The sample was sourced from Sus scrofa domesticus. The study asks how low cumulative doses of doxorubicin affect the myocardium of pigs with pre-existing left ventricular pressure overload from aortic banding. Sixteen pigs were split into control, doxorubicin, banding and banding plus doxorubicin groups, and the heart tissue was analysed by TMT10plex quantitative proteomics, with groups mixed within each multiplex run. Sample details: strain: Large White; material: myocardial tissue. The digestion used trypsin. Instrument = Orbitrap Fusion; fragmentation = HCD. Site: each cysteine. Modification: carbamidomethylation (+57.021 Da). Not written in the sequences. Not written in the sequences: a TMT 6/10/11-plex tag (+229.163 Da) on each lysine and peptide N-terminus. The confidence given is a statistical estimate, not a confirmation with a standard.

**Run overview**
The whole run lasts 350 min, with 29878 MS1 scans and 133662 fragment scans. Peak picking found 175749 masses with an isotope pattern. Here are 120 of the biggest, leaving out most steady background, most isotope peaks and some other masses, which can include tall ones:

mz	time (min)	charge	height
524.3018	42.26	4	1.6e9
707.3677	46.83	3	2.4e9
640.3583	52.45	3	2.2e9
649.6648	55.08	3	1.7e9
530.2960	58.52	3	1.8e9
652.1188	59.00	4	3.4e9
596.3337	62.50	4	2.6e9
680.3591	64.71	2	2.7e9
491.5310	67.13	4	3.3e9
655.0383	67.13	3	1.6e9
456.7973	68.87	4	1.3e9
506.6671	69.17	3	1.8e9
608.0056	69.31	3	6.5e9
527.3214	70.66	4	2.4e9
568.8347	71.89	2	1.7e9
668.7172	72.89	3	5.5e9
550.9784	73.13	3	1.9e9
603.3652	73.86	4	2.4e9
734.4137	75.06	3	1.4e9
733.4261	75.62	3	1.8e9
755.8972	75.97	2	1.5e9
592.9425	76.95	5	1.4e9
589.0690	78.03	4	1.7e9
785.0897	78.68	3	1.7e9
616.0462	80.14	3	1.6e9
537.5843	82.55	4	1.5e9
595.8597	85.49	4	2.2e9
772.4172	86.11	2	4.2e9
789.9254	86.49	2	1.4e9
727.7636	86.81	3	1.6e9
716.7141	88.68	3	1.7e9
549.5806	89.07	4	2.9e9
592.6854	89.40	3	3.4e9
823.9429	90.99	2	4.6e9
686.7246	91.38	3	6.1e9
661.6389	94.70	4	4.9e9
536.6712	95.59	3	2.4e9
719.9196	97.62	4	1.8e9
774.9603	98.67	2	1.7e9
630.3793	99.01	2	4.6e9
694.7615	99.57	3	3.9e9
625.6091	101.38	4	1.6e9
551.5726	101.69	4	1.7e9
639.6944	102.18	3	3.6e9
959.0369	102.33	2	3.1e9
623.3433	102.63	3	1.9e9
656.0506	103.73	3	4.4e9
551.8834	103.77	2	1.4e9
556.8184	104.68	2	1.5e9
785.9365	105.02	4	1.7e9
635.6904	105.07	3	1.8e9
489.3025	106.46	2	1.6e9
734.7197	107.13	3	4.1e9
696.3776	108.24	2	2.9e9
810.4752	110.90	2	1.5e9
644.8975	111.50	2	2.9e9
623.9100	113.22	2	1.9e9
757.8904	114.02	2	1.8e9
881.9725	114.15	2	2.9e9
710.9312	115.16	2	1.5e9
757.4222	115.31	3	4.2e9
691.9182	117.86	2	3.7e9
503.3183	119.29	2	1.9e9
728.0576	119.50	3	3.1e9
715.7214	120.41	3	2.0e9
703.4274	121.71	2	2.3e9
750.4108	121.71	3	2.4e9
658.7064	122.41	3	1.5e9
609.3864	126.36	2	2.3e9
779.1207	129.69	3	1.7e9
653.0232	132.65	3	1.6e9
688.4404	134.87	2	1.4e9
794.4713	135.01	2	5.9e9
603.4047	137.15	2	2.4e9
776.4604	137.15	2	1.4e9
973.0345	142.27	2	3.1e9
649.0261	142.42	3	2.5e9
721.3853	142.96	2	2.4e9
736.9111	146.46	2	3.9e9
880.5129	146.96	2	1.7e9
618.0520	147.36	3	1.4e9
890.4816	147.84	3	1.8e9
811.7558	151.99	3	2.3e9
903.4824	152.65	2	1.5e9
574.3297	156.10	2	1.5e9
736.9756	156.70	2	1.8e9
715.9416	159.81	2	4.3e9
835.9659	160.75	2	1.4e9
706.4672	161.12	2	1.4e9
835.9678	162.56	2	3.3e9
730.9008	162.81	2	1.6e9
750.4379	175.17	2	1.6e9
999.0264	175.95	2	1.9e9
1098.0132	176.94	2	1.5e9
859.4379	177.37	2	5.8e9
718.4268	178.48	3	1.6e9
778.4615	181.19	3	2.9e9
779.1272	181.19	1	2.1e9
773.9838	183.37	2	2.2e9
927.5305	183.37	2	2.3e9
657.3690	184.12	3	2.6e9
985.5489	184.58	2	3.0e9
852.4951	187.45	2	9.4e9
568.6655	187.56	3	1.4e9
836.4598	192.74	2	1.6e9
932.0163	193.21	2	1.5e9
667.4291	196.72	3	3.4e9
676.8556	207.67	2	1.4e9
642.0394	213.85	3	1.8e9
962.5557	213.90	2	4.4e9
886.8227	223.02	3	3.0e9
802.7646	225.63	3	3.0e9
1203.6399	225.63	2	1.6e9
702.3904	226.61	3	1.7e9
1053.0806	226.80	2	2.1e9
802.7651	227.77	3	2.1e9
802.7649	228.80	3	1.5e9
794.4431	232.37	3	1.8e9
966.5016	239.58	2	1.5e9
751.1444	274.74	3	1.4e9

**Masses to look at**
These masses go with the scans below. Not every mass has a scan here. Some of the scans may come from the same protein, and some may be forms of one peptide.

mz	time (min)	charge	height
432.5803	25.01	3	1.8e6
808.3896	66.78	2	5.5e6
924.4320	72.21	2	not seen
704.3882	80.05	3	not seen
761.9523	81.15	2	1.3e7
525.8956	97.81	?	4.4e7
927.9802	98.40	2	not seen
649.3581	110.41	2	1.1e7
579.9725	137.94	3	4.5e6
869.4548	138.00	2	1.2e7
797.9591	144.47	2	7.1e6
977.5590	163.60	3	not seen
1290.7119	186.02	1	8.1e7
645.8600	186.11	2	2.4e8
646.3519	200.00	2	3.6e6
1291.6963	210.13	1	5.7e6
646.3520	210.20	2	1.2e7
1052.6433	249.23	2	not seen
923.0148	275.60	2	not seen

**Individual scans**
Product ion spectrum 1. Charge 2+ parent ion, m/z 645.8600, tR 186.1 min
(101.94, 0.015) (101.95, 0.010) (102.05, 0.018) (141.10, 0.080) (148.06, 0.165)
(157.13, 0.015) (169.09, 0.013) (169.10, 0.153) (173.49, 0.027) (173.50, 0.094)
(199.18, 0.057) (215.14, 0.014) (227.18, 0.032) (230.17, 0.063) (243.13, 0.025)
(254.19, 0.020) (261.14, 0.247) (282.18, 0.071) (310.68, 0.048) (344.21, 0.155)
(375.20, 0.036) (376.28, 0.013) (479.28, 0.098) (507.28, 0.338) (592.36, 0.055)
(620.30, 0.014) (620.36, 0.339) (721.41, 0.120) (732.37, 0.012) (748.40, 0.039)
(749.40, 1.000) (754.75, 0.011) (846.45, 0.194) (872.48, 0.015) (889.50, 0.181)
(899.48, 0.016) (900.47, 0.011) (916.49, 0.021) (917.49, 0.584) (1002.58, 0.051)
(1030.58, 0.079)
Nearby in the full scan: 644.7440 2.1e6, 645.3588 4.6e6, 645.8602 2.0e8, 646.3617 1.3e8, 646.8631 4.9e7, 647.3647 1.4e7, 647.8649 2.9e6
Top hit: NYLEPAILE 99%
Protein: Isoform 2 of Sarcoplasmic/endoplasmic reticulum calcium ATPase 2 (ATP2A2, P11607-2)
Fragment assignments:
imm. E 102.05
internal PA-CO 141.10
y1 148.06
internal PA 169.10
internal IL-CO 199.18
internal IL 227.18
tag ion 230.17
y2-H2O 243.13
y2 261.14
internal PAI 282.18
b1 344.21
a2 479.28
b2 507.28
a3 592.36
b3 620.36
a4 721.41
b4-NH3 732.37
b4 749.40
b5 846.45
a6 889.50
b6-H2O 899.48
b6-NH3 900.47
b6 917.49
a7 1002.58
b7 1030.58

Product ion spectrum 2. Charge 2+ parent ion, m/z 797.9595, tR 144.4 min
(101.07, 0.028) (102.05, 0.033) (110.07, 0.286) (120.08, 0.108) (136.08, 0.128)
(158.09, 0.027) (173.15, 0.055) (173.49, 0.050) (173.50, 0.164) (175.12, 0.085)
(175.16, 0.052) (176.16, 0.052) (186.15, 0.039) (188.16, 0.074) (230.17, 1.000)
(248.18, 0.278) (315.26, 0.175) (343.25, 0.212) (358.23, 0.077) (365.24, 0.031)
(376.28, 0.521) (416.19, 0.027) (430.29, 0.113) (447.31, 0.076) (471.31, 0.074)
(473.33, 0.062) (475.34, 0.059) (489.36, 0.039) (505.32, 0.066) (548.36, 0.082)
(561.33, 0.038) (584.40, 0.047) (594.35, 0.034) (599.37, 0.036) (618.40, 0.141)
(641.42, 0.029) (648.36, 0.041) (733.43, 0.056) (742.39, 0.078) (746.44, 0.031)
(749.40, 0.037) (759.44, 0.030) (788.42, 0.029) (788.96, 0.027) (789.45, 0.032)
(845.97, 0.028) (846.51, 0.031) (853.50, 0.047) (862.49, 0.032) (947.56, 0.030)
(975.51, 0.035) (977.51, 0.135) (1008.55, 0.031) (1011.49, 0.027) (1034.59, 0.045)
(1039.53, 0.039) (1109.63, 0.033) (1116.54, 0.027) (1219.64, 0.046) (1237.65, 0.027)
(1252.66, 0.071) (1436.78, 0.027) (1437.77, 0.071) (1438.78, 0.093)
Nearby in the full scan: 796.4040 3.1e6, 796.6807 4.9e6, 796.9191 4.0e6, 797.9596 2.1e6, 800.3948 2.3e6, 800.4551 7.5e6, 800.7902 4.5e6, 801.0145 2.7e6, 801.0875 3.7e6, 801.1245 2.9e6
Top hit: ISMSTLDLEK 99%
Protein: Ubiquinone biosynthesis protein COQ4 homolog, mitochondrial (COQ4, A0A4X1TYU9)
Fragment assignments:
imm. E 102.05
tag ion 230.17
a1 315.26
b1 343.25
y1 376.28
b2 430.29
y2 505.32
b3 561.33
y3 618.40
b4 648.36
y4 733.43
b5 749.40
p-H2O++ 788.96
p-NH3++ 789.45
y5 846.51
b6 862.49
y6 947.56
b7 977.51
y7 1034.59
b9 1219.64
y9 1252.66

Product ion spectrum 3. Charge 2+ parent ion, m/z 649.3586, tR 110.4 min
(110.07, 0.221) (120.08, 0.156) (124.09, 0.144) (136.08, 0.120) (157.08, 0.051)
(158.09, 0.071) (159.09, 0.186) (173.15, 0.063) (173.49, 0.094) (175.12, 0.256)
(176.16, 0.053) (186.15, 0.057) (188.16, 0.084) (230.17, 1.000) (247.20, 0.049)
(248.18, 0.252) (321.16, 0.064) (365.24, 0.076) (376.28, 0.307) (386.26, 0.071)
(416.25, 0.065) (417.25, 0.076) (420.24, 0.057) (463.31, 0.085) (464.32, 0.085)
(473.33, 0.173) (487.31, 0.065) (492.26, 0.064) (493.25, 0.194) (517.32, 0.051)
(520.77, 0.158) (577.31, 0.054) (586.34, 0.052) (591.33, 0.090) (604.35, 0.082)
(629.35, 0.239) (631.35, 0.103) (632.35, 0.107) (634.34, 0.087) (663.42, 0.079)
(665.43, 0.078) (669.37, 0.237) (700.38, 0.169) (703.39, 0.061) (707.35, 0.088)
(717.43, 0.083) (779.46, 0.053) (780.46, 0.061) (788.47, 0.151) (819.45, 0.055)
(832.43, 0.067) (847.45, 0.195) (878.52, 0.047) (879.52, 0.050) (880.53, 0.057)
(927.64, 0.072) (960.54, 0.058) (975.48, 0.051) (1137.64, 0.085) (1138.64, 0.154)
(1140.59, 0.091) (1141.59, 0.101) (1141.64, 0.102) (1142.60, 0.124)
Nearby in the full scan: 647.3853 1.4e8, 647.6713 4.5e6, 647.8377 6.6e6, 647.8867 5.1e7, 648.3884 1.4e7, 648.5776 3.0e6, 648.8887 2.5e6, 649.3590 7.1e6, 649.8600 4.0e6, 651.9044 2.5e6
Top hit: GGIGDAFLYR 99%
Protein: Cytochrome c oxidase subunit 7A2, mitochondrial (COX7A2, A0A8D0J6Y5)
Fragment assignments:
imm. F 120.08
imm. Y 136.08
y1-NH3 158.09
y1 175.12
tag ion 230.17
y2-NH3 321.16
b5 629.35
y5 669.37
b6 700.38
a7 819.45
b7 847.45
b8 960.54

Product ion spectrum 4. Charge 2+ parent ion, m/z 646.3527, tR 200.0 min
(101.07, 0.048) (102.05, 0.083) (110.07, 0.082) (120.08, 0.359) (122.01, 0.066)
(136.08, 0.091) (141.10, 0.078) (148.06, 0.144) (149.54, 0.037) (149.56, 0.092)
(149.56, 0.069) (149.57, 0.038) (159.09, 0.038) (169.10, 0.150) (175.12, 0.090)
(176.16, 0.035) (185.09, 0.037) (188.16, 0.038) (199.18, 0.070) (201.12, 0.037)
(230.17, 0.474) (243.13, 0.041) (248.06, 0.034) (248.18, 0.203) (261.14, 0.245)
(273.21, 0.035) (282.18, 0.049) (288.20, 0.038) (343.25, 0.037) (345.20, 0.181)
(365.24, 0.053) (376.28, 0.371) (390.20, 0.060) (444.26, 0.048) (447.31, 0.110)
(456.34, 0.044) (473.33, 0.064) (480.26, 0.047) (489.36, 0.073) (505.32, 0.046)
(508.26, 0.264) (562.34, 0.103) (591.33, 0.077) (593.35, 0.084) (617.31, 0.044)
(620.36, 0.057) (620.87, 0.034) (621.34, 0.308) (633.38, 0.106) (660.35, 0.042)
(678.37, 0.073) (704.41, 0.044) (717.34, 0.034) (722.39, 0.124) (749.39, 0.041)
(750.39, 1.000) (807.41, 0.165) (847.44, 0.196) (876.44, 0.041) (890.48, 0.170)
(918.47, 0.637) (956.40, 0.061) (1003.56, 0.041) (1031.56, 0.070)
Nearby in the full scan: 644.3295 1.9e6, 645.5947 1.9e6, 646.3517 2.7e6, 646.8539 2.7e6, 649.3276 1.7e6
Compared with scan 1, this peptide measures about 0.99 Da heavier. Shared peaks include that scan's y1 and y2. Shifted by that mass: scan 1's b1 to 345.20, b2 to 508.26, b3 to 621.34, b4 to 750.39, b5 to 847.44.
Top hit: N[Deamidated]YLEPAILE 99%
Protein: Isoform 2 of Sarcoplasmic/endoplasmic reticulum calcium ATPase 2 (ATP2A2, P11607-2)
Fragment assignments:
imm. E 102.05
imm. Y 136.08
internal PA-CO 141.10
y1 148.06
internal PA 169.10
tag ion 230.17
y2-H2O 243.13
y2 261.14
internal PAI 282.18
b1 345.20
a2 480.26
b2 508.26
a3 593.35
b3 621.34
a4 722.39
b4 750.39
b5 847.44
a6 890.48
b6 918.47
a7 1003.56
b7 1031.56

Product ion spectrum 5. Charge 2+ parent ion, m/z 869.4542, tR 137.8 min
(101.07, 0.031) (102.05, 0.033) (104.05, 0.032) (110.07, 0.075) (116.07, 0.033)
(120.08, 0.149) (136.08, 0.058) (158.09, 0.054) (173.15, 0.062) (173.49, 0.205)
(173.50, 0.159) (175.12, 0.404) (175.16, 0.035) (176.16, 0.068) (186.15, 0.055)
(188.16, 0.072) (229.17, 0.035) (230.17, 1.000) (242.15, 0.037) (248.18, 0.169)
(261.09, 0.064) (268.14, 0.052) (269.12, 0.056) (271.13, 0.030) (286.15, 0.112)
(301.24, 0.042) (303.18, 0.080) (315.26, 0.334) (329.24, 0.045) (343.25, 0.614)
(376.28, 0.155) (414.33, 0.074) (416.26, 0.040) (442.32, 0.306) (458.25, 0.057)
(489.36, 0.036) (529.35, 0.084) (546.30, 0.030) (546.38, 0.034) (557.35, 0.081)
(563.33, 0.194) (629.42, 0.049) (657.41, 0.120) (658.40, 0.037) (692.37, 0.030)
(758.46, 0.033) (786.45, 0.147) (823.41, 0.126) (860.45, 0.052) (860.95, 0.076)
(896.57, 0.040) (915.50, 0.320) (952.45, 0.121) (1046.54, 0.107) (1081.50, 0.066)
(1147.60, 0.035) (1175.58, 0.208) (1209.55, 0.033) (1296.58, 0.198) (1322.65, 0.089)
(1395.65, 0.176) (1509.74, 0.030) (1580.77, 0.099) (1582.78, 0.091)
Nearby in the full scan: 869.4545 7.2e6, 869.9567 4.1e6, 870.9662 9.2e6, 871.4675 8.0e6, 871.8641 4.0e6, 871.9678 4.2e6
Top hit: LVSQEEMEFIQR 99%
Protein: Alpha-ketoglutarate dehydrogenase subunit 4 (KGD4, A0A8D1HL38)
Fragment assignments:
imm. Q 101.07
imm. E 102.05
imm. M 104.05
imm. F 120.08
y1-NH3 158.09
y1 175.12
tag ion 230.17
internal IQ 242.15
internal EM 261.09
y2-NH3 286.15
y2 303.18
a1 315.26
b1 343.25
a2 414.33
y3 416.26
b2 442.32
b3 529.35
y4-NH3 546.30
y4 563.33
a4 629.42
b4 657.41
y5 692.37
a5 758.46
b5 786.45
y6 823.41
p-H2O++ 860.45
p-NH3++ 860.95
b6 915.50
y7 952.45
b7 1046.54
y8 1081.50
b8 1175.58
y9 1209.55
y10 1296.58
b9 1322.65
y11 1395.65

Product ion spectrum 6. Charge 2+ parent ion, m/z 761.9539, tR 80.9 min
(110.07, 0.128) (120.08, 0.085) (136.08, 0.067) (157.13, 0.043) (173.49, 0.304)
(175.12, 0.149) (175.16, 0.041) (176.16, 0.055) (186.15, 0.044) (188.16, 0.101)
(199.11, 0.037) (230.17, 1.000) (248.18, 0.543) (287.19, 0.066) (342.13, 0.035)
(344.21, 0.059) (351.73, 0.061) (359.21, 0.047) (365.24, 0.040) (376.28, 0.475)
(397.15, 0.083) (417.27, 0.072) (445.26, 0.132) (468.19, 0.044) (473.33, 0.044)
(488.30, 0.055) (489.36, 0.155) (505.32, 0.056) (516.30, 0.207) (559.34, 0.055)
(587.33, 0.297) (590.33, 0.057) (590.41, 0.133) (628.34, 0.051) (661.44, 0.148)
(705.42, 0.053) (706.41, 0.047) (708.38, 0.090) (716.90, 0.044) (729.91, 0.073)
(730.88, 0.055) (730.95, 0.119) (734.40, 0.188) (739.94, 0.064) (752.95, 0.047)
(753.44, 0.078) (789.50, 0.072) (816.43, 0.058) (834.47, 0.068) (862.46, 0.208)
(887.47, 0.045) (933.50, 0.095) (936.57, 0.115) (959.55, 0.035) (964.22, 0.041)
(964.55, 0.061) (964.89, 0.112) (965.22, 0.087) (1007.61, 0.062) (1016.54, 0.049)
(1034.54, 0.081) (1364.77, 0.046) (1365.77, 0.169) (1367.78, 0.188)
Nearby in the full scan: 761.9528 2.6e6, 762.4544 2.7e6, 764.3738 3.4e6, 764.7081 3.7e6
Top hit: GGTAAFQATLK 99%
Protein: Ig-like domain-containing protein (A0A5G2QM05)
Fragment assignments:
imm. F 120.08
tag ion 230.17
b1 287.19
b2 344.21
y1 376.28
a3 417.27
b3 445.26
a4 488.30
y2 489.36
b4 516.30
a5 559.34
b5 587.33
y3 590.41
y4 661.44
a6 706.41
b6 734.40
p-H2O++ 752.95
p-NH3++ 753.44
y5 789.50
a7 834.47
b7 862.46
b8 933.50
y6 936.57
y7 1007.61
b9-H2O 1016.54
b9 1034.54

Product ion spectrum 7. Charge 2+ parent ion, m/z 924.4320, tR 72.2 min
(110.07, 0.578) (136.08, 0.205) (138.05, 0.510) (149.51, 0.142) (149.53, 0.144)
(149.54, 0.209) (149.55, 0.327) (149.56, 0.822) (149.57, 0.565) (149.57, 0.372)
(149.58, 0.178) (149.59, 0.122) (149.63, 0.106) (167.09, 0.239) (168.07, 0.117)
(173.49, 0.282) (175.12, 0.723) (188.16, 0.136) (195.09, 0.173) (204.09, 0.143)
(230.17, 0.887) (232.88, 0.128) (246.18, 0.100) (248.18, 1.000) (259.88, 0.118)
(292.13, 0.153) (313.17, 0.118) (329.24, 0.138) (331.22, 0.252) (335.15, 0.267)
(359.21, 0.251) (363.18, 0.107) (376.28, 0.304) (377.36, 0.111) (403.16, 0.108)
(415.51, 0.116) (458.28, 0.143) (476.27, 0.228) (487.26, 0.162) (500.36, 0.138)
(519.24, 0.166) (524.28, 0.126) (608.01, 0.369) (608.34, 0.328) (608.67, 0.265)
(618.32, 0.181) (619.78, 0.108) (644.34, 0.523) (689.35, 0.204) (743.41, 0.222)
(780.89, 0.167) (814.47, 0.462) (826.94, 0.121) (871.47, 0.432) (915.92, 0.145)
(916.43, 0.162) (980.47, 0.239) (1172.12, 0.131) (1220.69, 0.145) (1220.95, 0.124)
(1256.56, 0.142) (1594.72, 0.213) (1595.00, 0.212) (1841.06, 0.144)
Top hit: ECVAYQYQLECR 99%
Protein: Syncoilin, intermediate filament protein (SYNC, A0A8D1Z5M2)
Fragment assignments:
imm. Y 136.08
y1 175.12
tag ion 230.17
a1 331.22
y2 335.15
b1 359.21
b2 519.24
b3 618.32
b4 689.35
p-NH3++ 915.92
b6 980.47

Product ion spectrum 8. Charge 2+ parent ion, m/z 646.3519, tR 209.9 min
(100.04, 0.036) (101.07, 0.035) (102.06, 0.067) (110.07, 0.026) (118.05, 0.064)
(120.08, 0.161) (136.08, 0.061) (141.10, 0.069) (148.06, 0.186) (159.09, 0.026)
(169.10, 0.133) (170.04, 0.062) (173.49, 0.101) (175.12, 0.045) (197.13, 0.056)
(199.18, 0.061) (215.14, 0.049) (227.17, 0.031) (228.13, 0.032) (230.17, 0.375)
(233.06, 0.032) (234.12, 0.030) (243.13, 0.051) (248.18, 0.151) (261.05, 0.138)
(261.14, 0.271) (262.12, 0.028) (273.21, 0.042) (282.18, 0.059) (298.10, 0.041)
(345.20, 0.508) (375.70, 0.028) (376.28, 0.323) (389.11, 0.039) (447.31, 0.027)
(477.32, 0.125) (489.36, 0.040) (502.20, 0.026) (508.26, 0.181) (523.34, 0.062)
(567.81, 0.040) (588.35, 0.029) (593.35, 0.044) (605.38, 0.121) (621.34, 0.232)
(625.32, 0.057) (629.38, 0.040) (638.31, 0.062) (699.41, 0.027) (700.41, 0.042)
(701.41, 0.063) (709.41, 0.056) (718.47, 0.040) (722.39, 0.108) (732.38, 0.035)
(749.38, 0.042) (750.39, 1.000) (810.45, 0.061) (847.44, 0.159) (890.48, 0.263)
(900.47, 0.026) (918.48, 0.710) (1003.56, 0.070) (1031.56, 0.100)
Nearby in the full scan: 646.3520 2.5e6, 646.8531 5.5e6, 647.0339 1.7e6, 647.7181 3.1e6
The same precursor as scan 4, but 10 min later. Shared peaks include scan 4's b2, b3, b4, b5, b6, b7, y1 and y2.
Top hit: N[Deamidated]YLEPAILE 99%
Protein: Isoform 2 of Sarcoplasmic/endoplasmic reticulum calcium ATPase 2 (ATP2A2, P11607-2)
Fragment assignments:
imm. E 102.06
imm. Y 136.08
internal PA-CO 141.10
y1 148.06
internal PA 169.10
internal IL-CO 199.18
internal IL 227.17
tag ion 230.17
y2-H2O 243.13
y2 261.14
internal PAI 282.18
b1 345.20
b2 508.26
a3 593.35
b3 621.34
a4 722.39
b4-H2O 732.38
b4 750.39
b5 847.44
a6 890.48
b6-H2O 900.47
b6 918.48
a7 1003.56
b7 1031.56

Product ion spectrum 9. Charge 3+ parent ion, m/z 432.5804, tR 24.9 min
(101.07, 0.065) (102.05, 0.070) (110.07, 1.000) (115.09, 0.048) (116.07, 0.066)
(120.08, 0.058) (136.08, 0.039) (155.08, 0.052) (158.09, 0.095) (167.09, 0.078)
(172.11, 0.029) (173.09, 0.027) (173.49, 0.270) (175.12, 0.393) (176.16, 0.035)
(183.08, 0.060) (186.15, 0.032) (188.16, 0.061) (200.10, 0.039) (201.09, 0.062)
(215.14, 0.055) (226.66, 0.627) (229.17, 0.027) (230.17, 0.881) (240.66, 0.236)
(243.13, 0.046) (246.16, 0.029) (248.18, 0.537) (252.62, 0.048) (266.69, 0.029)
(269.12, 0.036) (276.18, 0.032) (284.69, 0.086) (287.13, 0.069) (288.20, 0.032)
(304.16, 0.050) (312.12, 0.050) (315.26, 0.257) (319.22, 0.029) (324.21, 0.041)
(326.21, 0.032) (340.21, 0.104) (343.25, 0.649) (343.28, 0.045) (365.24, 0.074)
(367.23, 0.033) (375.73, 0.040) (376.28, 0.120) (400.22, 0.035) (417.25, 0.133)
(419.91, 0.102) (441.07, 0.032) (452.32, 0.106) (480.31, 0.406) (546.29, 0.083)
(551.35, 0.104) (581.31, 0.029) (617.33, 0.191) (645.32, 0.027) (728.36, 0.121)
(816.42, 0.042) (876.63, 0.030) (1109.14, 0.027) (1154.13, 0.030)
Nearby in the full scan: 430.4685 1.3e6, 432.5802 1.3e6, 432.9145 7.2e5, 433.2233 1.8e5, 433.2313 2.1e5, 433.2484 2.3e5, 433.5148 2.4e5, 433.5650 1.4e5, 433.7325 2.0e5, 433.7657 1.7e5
Top hit: LHAQAELER 99%
Protein: Syncoilin, intermediate filament protein (SYNC, A0A8D1Z5M2)
Fragment assignments:
imm. Q 101.07
imm. E 102.05
imm. H 110.07
y1-NH3 158.09
internal AQ-CO 172.11
internal AE-CO 173.09
y1 175.12
internal AE-H2O 183.08
internal AQ 200.10
internal AE 201.09
internal EL-CO 215.14
tag ion 230.17
b2++ 240.66
internal EL 243.13
b3++ 276.18
y2-NH3 287.13
y2 304.16
a1 315.26
b4++ 340.21
b1 343.25
b5++ 375.73
y3-NH3 400.22
y3 417.25
a2 452.32
b2 480.31
y4 546.29
b3 551.35
y5 617.33
y6-NH3 728.36
y7 816.42

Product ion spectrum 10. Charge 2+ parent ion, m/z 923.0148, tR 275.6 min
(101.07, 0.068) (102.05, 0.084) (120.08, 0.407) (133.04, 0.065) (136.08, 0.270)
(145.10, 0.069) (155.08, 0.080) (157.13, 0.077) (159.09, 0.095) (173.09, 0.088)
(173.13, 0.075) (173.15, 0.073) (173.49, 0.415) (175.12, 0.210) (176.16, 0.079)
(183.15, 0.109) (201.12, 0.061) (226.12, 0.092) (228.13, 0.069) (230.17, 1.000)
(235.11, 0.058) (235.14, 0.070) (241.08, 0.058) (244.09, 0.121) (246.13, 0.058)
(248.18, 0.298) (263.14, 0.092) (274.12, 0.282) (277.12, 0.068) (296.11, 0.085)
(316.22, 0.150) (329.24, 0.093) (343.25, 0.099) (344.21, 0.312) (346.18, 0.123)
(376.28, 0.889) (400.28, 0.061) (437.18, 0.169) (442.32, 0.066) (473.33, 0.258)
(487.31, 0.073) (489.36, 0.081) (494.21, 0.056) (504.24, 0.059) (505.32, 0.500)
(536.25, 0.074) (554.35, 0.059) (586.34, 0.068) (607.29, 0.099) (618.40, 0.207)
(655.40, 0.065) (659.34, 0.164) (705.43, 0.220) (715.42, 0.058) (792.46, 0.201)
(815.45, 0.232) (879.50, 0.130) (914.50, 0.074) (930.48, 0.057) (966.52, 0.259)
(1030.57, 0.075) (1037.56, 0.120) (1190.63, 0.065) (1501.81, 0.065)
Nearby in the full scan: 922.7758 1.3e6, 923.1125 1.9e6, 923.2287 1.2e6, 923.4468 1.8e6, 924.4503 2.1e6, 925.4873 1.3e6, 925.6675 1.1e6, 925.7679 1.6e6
Top hit: NPITFLDLNNLWR 99%
Protein: Amine oxidase [flavin-containing] B (MAOB, Q6PLK3)
Fragment assignments:
imm. F 120.08
imm. W 159.09
y1 175.12
tag ion 230.17
a1 316.22
b1 344.21
b3 554.35
b4 655.40
y6 815.45
p-NH3++ 914.50
y7 930.48
b7 1030.57
y9 1190.63
y12 1501.81

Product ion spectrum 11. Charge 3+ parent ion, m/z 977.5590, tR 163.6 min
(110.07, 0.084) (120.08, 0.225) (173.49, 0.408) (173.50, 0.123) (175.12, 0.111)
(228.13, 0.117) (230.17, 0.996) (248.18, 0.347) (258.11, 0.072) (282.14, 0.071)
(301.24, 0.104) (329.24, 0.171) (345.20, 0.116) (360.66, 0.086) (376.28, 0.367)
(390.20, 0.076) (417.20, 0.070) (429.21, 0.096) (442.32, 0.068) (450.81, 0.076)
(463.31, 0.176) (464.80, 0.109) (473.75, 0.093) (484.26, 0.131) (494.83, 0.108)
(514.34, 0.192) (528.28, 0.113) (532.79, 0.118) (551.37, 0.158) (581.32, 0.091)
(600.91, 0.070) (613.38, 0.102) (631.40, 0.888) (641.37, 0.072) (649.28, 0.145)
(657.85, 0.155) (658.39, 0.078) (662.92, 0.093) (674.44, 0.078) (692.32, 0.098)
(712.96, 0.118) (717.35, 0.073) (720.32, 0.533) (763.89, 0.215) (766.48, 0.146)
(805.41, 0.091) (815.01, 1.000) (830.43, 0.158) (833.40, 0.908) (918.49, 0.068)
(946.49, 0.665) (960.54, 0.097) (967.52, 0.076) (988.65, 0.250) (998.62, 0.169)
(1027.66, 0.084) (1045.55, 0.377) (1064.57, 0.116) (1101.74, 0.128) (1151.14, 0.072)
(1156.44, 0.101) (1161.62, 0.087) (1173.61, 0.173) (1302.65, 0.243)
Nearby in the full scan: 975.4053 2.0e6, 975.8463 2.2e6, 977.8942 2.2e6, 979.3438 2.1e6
Top hit: DCSGALIVQEPPSFVIKPASK 99%
Protein: Ig-like domain-containing protein (A0A5G2QM05)
Fragment assignments:
imm. F 120.08
internal VQ 228.13
tag ion 230.17
internal QE 258.11
internal PPS 282.14
b1 345.20
y1 376.28
internal PPSF 429.21
y2 463.31
y5++ 494.83
internal PPSFV 528.28
y6++ 551.37
y7++ 600.91
y4-H2O 613.38
y4 631.40
internal PPSFVI 641.37
b4 649.28
y8++ 674.44
a5 692.32
b5 720.32
y10++ 766.48
a6 805.41
y11++ 815.01
b6 833.40
a7 918.49
b7 946.49
y5 988.65
b8 1045.55
y6 1101.74
b9 1173.61
b10 1302.65

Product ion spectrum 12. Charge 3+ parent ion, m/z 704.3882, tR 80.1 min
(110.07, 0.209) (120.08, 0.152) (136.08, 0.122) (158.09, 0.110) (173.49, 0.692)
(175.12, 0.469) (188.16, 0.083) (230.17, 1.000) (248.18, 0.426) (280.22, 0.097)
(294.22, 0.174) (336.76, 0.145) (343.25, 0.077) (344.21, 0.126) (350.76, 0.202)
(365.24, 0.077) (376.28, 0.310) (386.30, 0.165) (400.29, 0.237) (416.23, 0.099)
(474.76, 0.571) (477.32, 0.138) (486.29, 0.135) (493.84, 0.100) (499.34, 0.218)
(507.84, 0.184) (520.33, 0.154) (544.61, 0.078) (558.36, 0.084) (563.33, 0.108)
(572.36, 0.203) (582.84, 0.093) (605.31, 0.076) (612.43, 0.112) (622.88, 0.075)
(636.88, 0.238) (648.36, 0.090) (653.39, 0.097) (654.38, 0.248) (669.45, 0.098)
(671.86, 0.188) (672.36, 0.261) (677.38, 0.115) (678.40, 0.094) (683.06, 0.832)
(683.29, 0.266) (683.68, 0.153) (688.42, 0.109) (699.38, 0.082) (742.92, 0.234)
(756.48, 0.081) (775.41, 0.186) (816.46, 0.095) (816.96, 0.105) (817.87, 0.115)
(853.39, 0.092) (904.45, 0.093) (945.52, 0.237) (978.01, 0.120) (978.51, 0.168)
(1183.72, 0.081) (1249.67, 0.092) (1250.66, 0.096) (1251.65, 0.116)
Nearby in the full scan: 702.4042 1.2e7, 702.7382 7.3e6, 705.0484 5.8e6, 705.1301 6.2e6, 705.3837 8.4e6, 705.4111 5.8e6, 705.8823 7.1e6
Top hit: KLVSQEEM[Oxidation]EFIQR 99%
Protein: Alpha-ketoglutarate dehydrogenase subunit 4 (KGD4, A0A8D1HL38)
Fragment assignments:
imm. F 120.08
y1-NH3 158.09
y1 175.12
tag ion 230.17
b1++ 294.22
b2++ 350.76
b3++ 400.29
b5++ 507.84
y4 563.33
b6++ 572.36
b7++ 636.88
p-CH4SO+++ 683.06
y6-CH4SO 775.41
y7-CH4SO 904.45

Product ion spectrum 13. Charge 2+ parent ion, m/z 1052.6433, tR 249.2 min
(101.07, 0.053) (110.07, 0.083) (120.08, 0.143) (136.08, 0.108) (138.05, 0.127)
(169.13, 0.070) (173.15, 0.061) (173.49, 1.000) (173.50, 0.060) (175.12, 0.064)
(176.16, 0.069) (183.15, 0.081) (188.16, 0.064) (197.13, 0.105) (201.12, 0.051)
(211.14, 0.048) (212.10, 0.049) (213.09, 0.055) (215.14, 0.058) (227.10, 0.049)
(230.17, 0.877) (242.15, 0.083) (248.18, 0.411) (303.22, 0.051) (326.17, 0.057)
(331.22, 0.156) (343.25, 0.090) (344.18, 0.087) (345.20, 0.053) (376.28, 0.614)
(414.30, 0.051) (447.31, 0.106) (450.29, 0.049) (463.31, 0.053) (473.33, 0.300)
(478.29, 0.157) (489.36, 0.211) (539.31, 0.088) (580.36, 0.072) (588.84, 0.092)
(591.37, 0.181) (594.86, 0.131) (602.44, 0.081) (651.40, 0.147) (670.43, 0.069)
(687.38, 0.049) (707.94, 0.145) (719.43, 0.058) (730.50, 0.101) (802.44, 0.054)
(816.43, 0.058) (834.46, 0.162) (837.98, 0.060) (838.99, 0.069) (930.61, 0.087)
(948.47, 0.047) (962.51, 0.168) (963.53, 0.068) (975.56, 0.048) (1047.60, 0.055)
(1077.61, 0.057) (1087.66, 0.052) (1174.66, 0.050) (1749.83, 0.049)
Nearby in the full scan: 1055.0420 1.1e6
Top hit: TFIQDQLVSLQILK 99%
Protein: Ig-like domain-containing protein (A0A5G2QM05)
Fragment assignments:
imm. Q 101.07
imm. F 120.08
tag ion 230.17
a1 303.22
b1 331.22
y1 376.28
a2 450.29
b2 478.29
y2 489.36
b3 591.37
y3 602.44
b4 719.43
y4 730.50
b5 834.46
y6 930.61
b6 962.51

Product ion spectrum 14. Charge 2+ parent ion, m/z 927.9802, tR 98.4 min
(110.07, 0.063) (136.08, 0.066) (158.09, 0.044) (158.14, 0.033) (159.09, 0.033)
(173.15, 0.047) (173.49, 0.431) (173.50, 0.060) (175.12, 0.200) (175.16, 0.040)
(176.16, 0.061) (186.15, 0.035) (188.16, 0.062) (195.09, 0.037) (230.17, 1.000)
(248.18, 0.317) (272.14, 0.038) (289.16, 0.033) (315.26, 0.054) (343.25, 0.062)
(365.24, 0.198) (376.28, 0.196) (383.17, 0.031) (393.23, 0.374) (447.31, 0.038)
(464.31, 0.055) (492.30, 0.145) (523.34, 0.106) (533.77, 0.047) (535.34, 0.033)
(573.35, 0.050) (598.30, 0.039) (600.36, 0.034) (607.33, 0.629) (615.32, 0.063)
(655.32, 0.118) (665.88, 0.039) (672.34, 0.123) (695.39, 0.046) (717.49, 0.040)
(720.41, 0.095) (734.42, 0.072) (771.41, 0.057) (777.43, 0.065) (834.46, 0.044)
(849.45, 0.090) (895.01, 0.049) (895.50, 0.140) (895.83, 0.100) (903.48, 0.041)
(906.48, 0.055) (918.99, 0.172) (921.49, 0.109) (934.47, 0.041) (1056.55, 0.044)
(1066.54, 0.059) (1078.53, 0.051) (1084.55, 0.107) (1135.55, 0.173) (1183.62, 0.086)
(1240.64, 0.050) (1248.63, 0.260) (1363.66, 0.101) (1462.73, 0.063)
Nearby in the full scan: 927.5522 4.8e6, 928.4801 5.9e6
Top hit: YVDLGGSYVGPTQNR 99%
Protein: Amine oxidase [flavin-containing] B (MAOB, Q6PLK3)
Fragment assignments:
imm. Y 136.08
y1-NH3 158.09
y1 175.12
tag ion 230.17
y2-NH3 272.14
y2 289.16
a1 365.24
b1 393.23
a2 464.31
b2 492.30
y5-NH3 598.30
b3 607.33
y5 615.32
y6-NH3 655.32
y6 672.34
b4 720.41
y7 771.41
b5 777.43
b6 834.46
b7-H2O 903.48
b7 921.49
y8 934.47
a8 1056.55
b8-H2O 1066.54
y10 1078.53
b8 1084.55
y11 1135.55
b9 1183.62
b10 1240.64
y12 1248.63
y13 1363.66
y14 1462.73

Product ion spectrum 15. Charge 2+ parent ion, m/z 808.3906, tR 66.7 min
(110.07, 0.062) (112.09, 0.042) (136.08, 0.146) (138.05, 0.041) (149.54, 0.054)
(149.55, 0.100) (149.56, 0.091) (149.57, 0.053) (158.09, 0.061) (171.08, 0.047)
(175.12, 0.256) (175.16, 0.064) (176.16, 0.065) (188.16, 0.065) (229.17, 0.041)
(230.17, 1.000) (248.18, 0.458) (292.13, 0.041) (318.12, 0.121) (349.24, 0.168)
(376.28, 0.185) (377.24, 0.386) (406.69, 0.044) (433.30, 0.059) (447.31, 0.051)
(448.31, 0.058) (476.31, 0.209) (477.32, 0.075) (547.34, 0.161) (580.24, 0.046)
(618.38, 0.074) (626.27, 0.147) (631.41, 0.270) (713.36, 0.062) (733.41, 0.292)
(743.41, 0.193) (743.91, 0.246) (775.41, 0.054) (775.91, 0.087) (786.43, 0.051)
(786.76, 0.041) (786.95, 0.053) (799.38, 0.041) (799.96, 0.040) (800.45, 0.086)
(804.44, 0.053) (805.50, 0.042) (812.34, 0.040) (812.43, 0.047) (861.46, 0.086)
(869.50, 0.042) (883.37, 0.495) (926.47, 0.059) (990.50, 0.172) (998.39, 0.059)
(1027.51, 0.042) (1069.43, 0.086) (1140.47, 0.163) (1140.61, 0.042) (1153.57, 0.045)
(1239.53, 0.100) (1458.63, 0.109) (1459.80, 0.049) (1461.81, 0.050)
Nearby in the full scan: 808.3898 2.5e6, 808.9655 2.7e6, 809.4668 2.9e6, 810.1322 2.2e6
Top hit: FVAADAGEYQCR 99%
Protein: Ig-like domain-containing protein (A0A5G2QM05)
Fragment assignments:
imm. R-NH3 112.09
imm. Y 136.08
y1-NH3 158.09
y1 175.12
tag ion 230.17
internal YQ 292.13
y2-NH3 318.12
a1 349.24
b1 377.24
a2 448.31
b2 476.31
b3 547.34
b4 618.38
y4 626.27
b5 733.41
b6-H2O 786.43
p-H2O++ 799.38
b6 804.44
b7 861.46
y7 883.37
b8 990.50
y8 998.39
y9 1069.43
y10 1140.47
b9 1153.57
y11 1239.53

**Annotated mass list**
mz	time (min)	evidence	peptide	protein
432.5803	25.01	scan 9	LHAQAELER	SYNC
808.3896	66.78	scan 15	FVAADAGEYQCR	Ig-like domain-containing protein (A0A5G2QM05)
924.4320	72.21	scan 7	ECVAYQYQLECR	SYNC
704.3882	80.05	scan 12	KLVSQEEM[Oxidation]EFIQR	KGD4
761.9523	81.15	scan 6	GGTAAFQATLK	Ig-like domain-containing protein (A0A5G2QM05)
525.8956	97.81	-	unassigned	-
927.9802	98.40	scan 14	YVDLGGSYVGPTQNR	MAOB
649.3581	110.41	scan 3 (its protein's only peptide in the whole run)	GGIGDAFLYR	COX7A2 (rests on one peptide)
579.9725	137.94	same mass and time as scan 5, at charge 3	LVSQEEMEFIQR	KGD4
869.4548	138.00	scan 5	LVSQEEMEFIQR	KGD4
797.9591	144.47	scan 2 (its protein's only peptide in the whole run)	ISMSTLDLEK	COQ4 (rests on one peptide)
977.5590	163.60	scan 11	DCSGALIVQEPPSFVIKPASK	Ig-like domain-containing protein (A0A5G2QM05)
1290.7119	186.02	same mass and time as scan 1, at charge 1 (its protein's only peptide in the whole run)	NYLEPAILE	ATP2A2 (rests on one peptide)
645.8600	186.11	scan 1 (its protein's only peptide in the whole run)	NYLEPAILE	ATP2A2 (rests on one peptide)
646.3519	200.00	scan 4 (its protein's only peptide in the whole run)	N[Deamidated]YLEPAILE	ATP2A2 (rests on one peptide)
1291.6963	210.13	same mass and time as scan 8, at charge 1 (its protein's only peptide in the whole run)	N[Deamidated]YLEPAILE	ATP2A2 (rests on one peptide)
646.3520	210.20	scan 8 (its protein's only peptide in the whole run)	N[Deamidated]YLEPAILE	ATP2A2 (rests on one peptide)
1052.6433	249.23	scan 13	TFIQDQLVSLQILK	Ig-like domain-containing protein (A0A5G2QM05)
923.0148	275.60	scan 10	NPITFLDLNNLWR	MAOB

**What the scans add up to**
- Scans 5 and 12: 2 peptides of Alpha-ketoglutarate dehydrogenase subunit 4 (KGD4, A0A8D1HL38). These scans cover residues 133-145 of its 149 residues.
- Scans 6, 11, 13 and 15: 4 peptides of Ig-like domain-containing protein (A0A5G2QM05). These scans cover residues 154-174, 400-425 and 459-469 of its 545 residues.
- Scans 7 and 9: 2 peptides of Syncoilin, intermediate filament protein (SYNC, A0A8D1Z5M2). These scans cover residues 225-233 and 253-264 of its 496 residues.
- Scans 10 and 14: 2 peptides of Amine oxidase [flavin-containing] B (MAOB, Q6PLK3). These scans cover residues 53-67 and 108-120 of its 520 residues.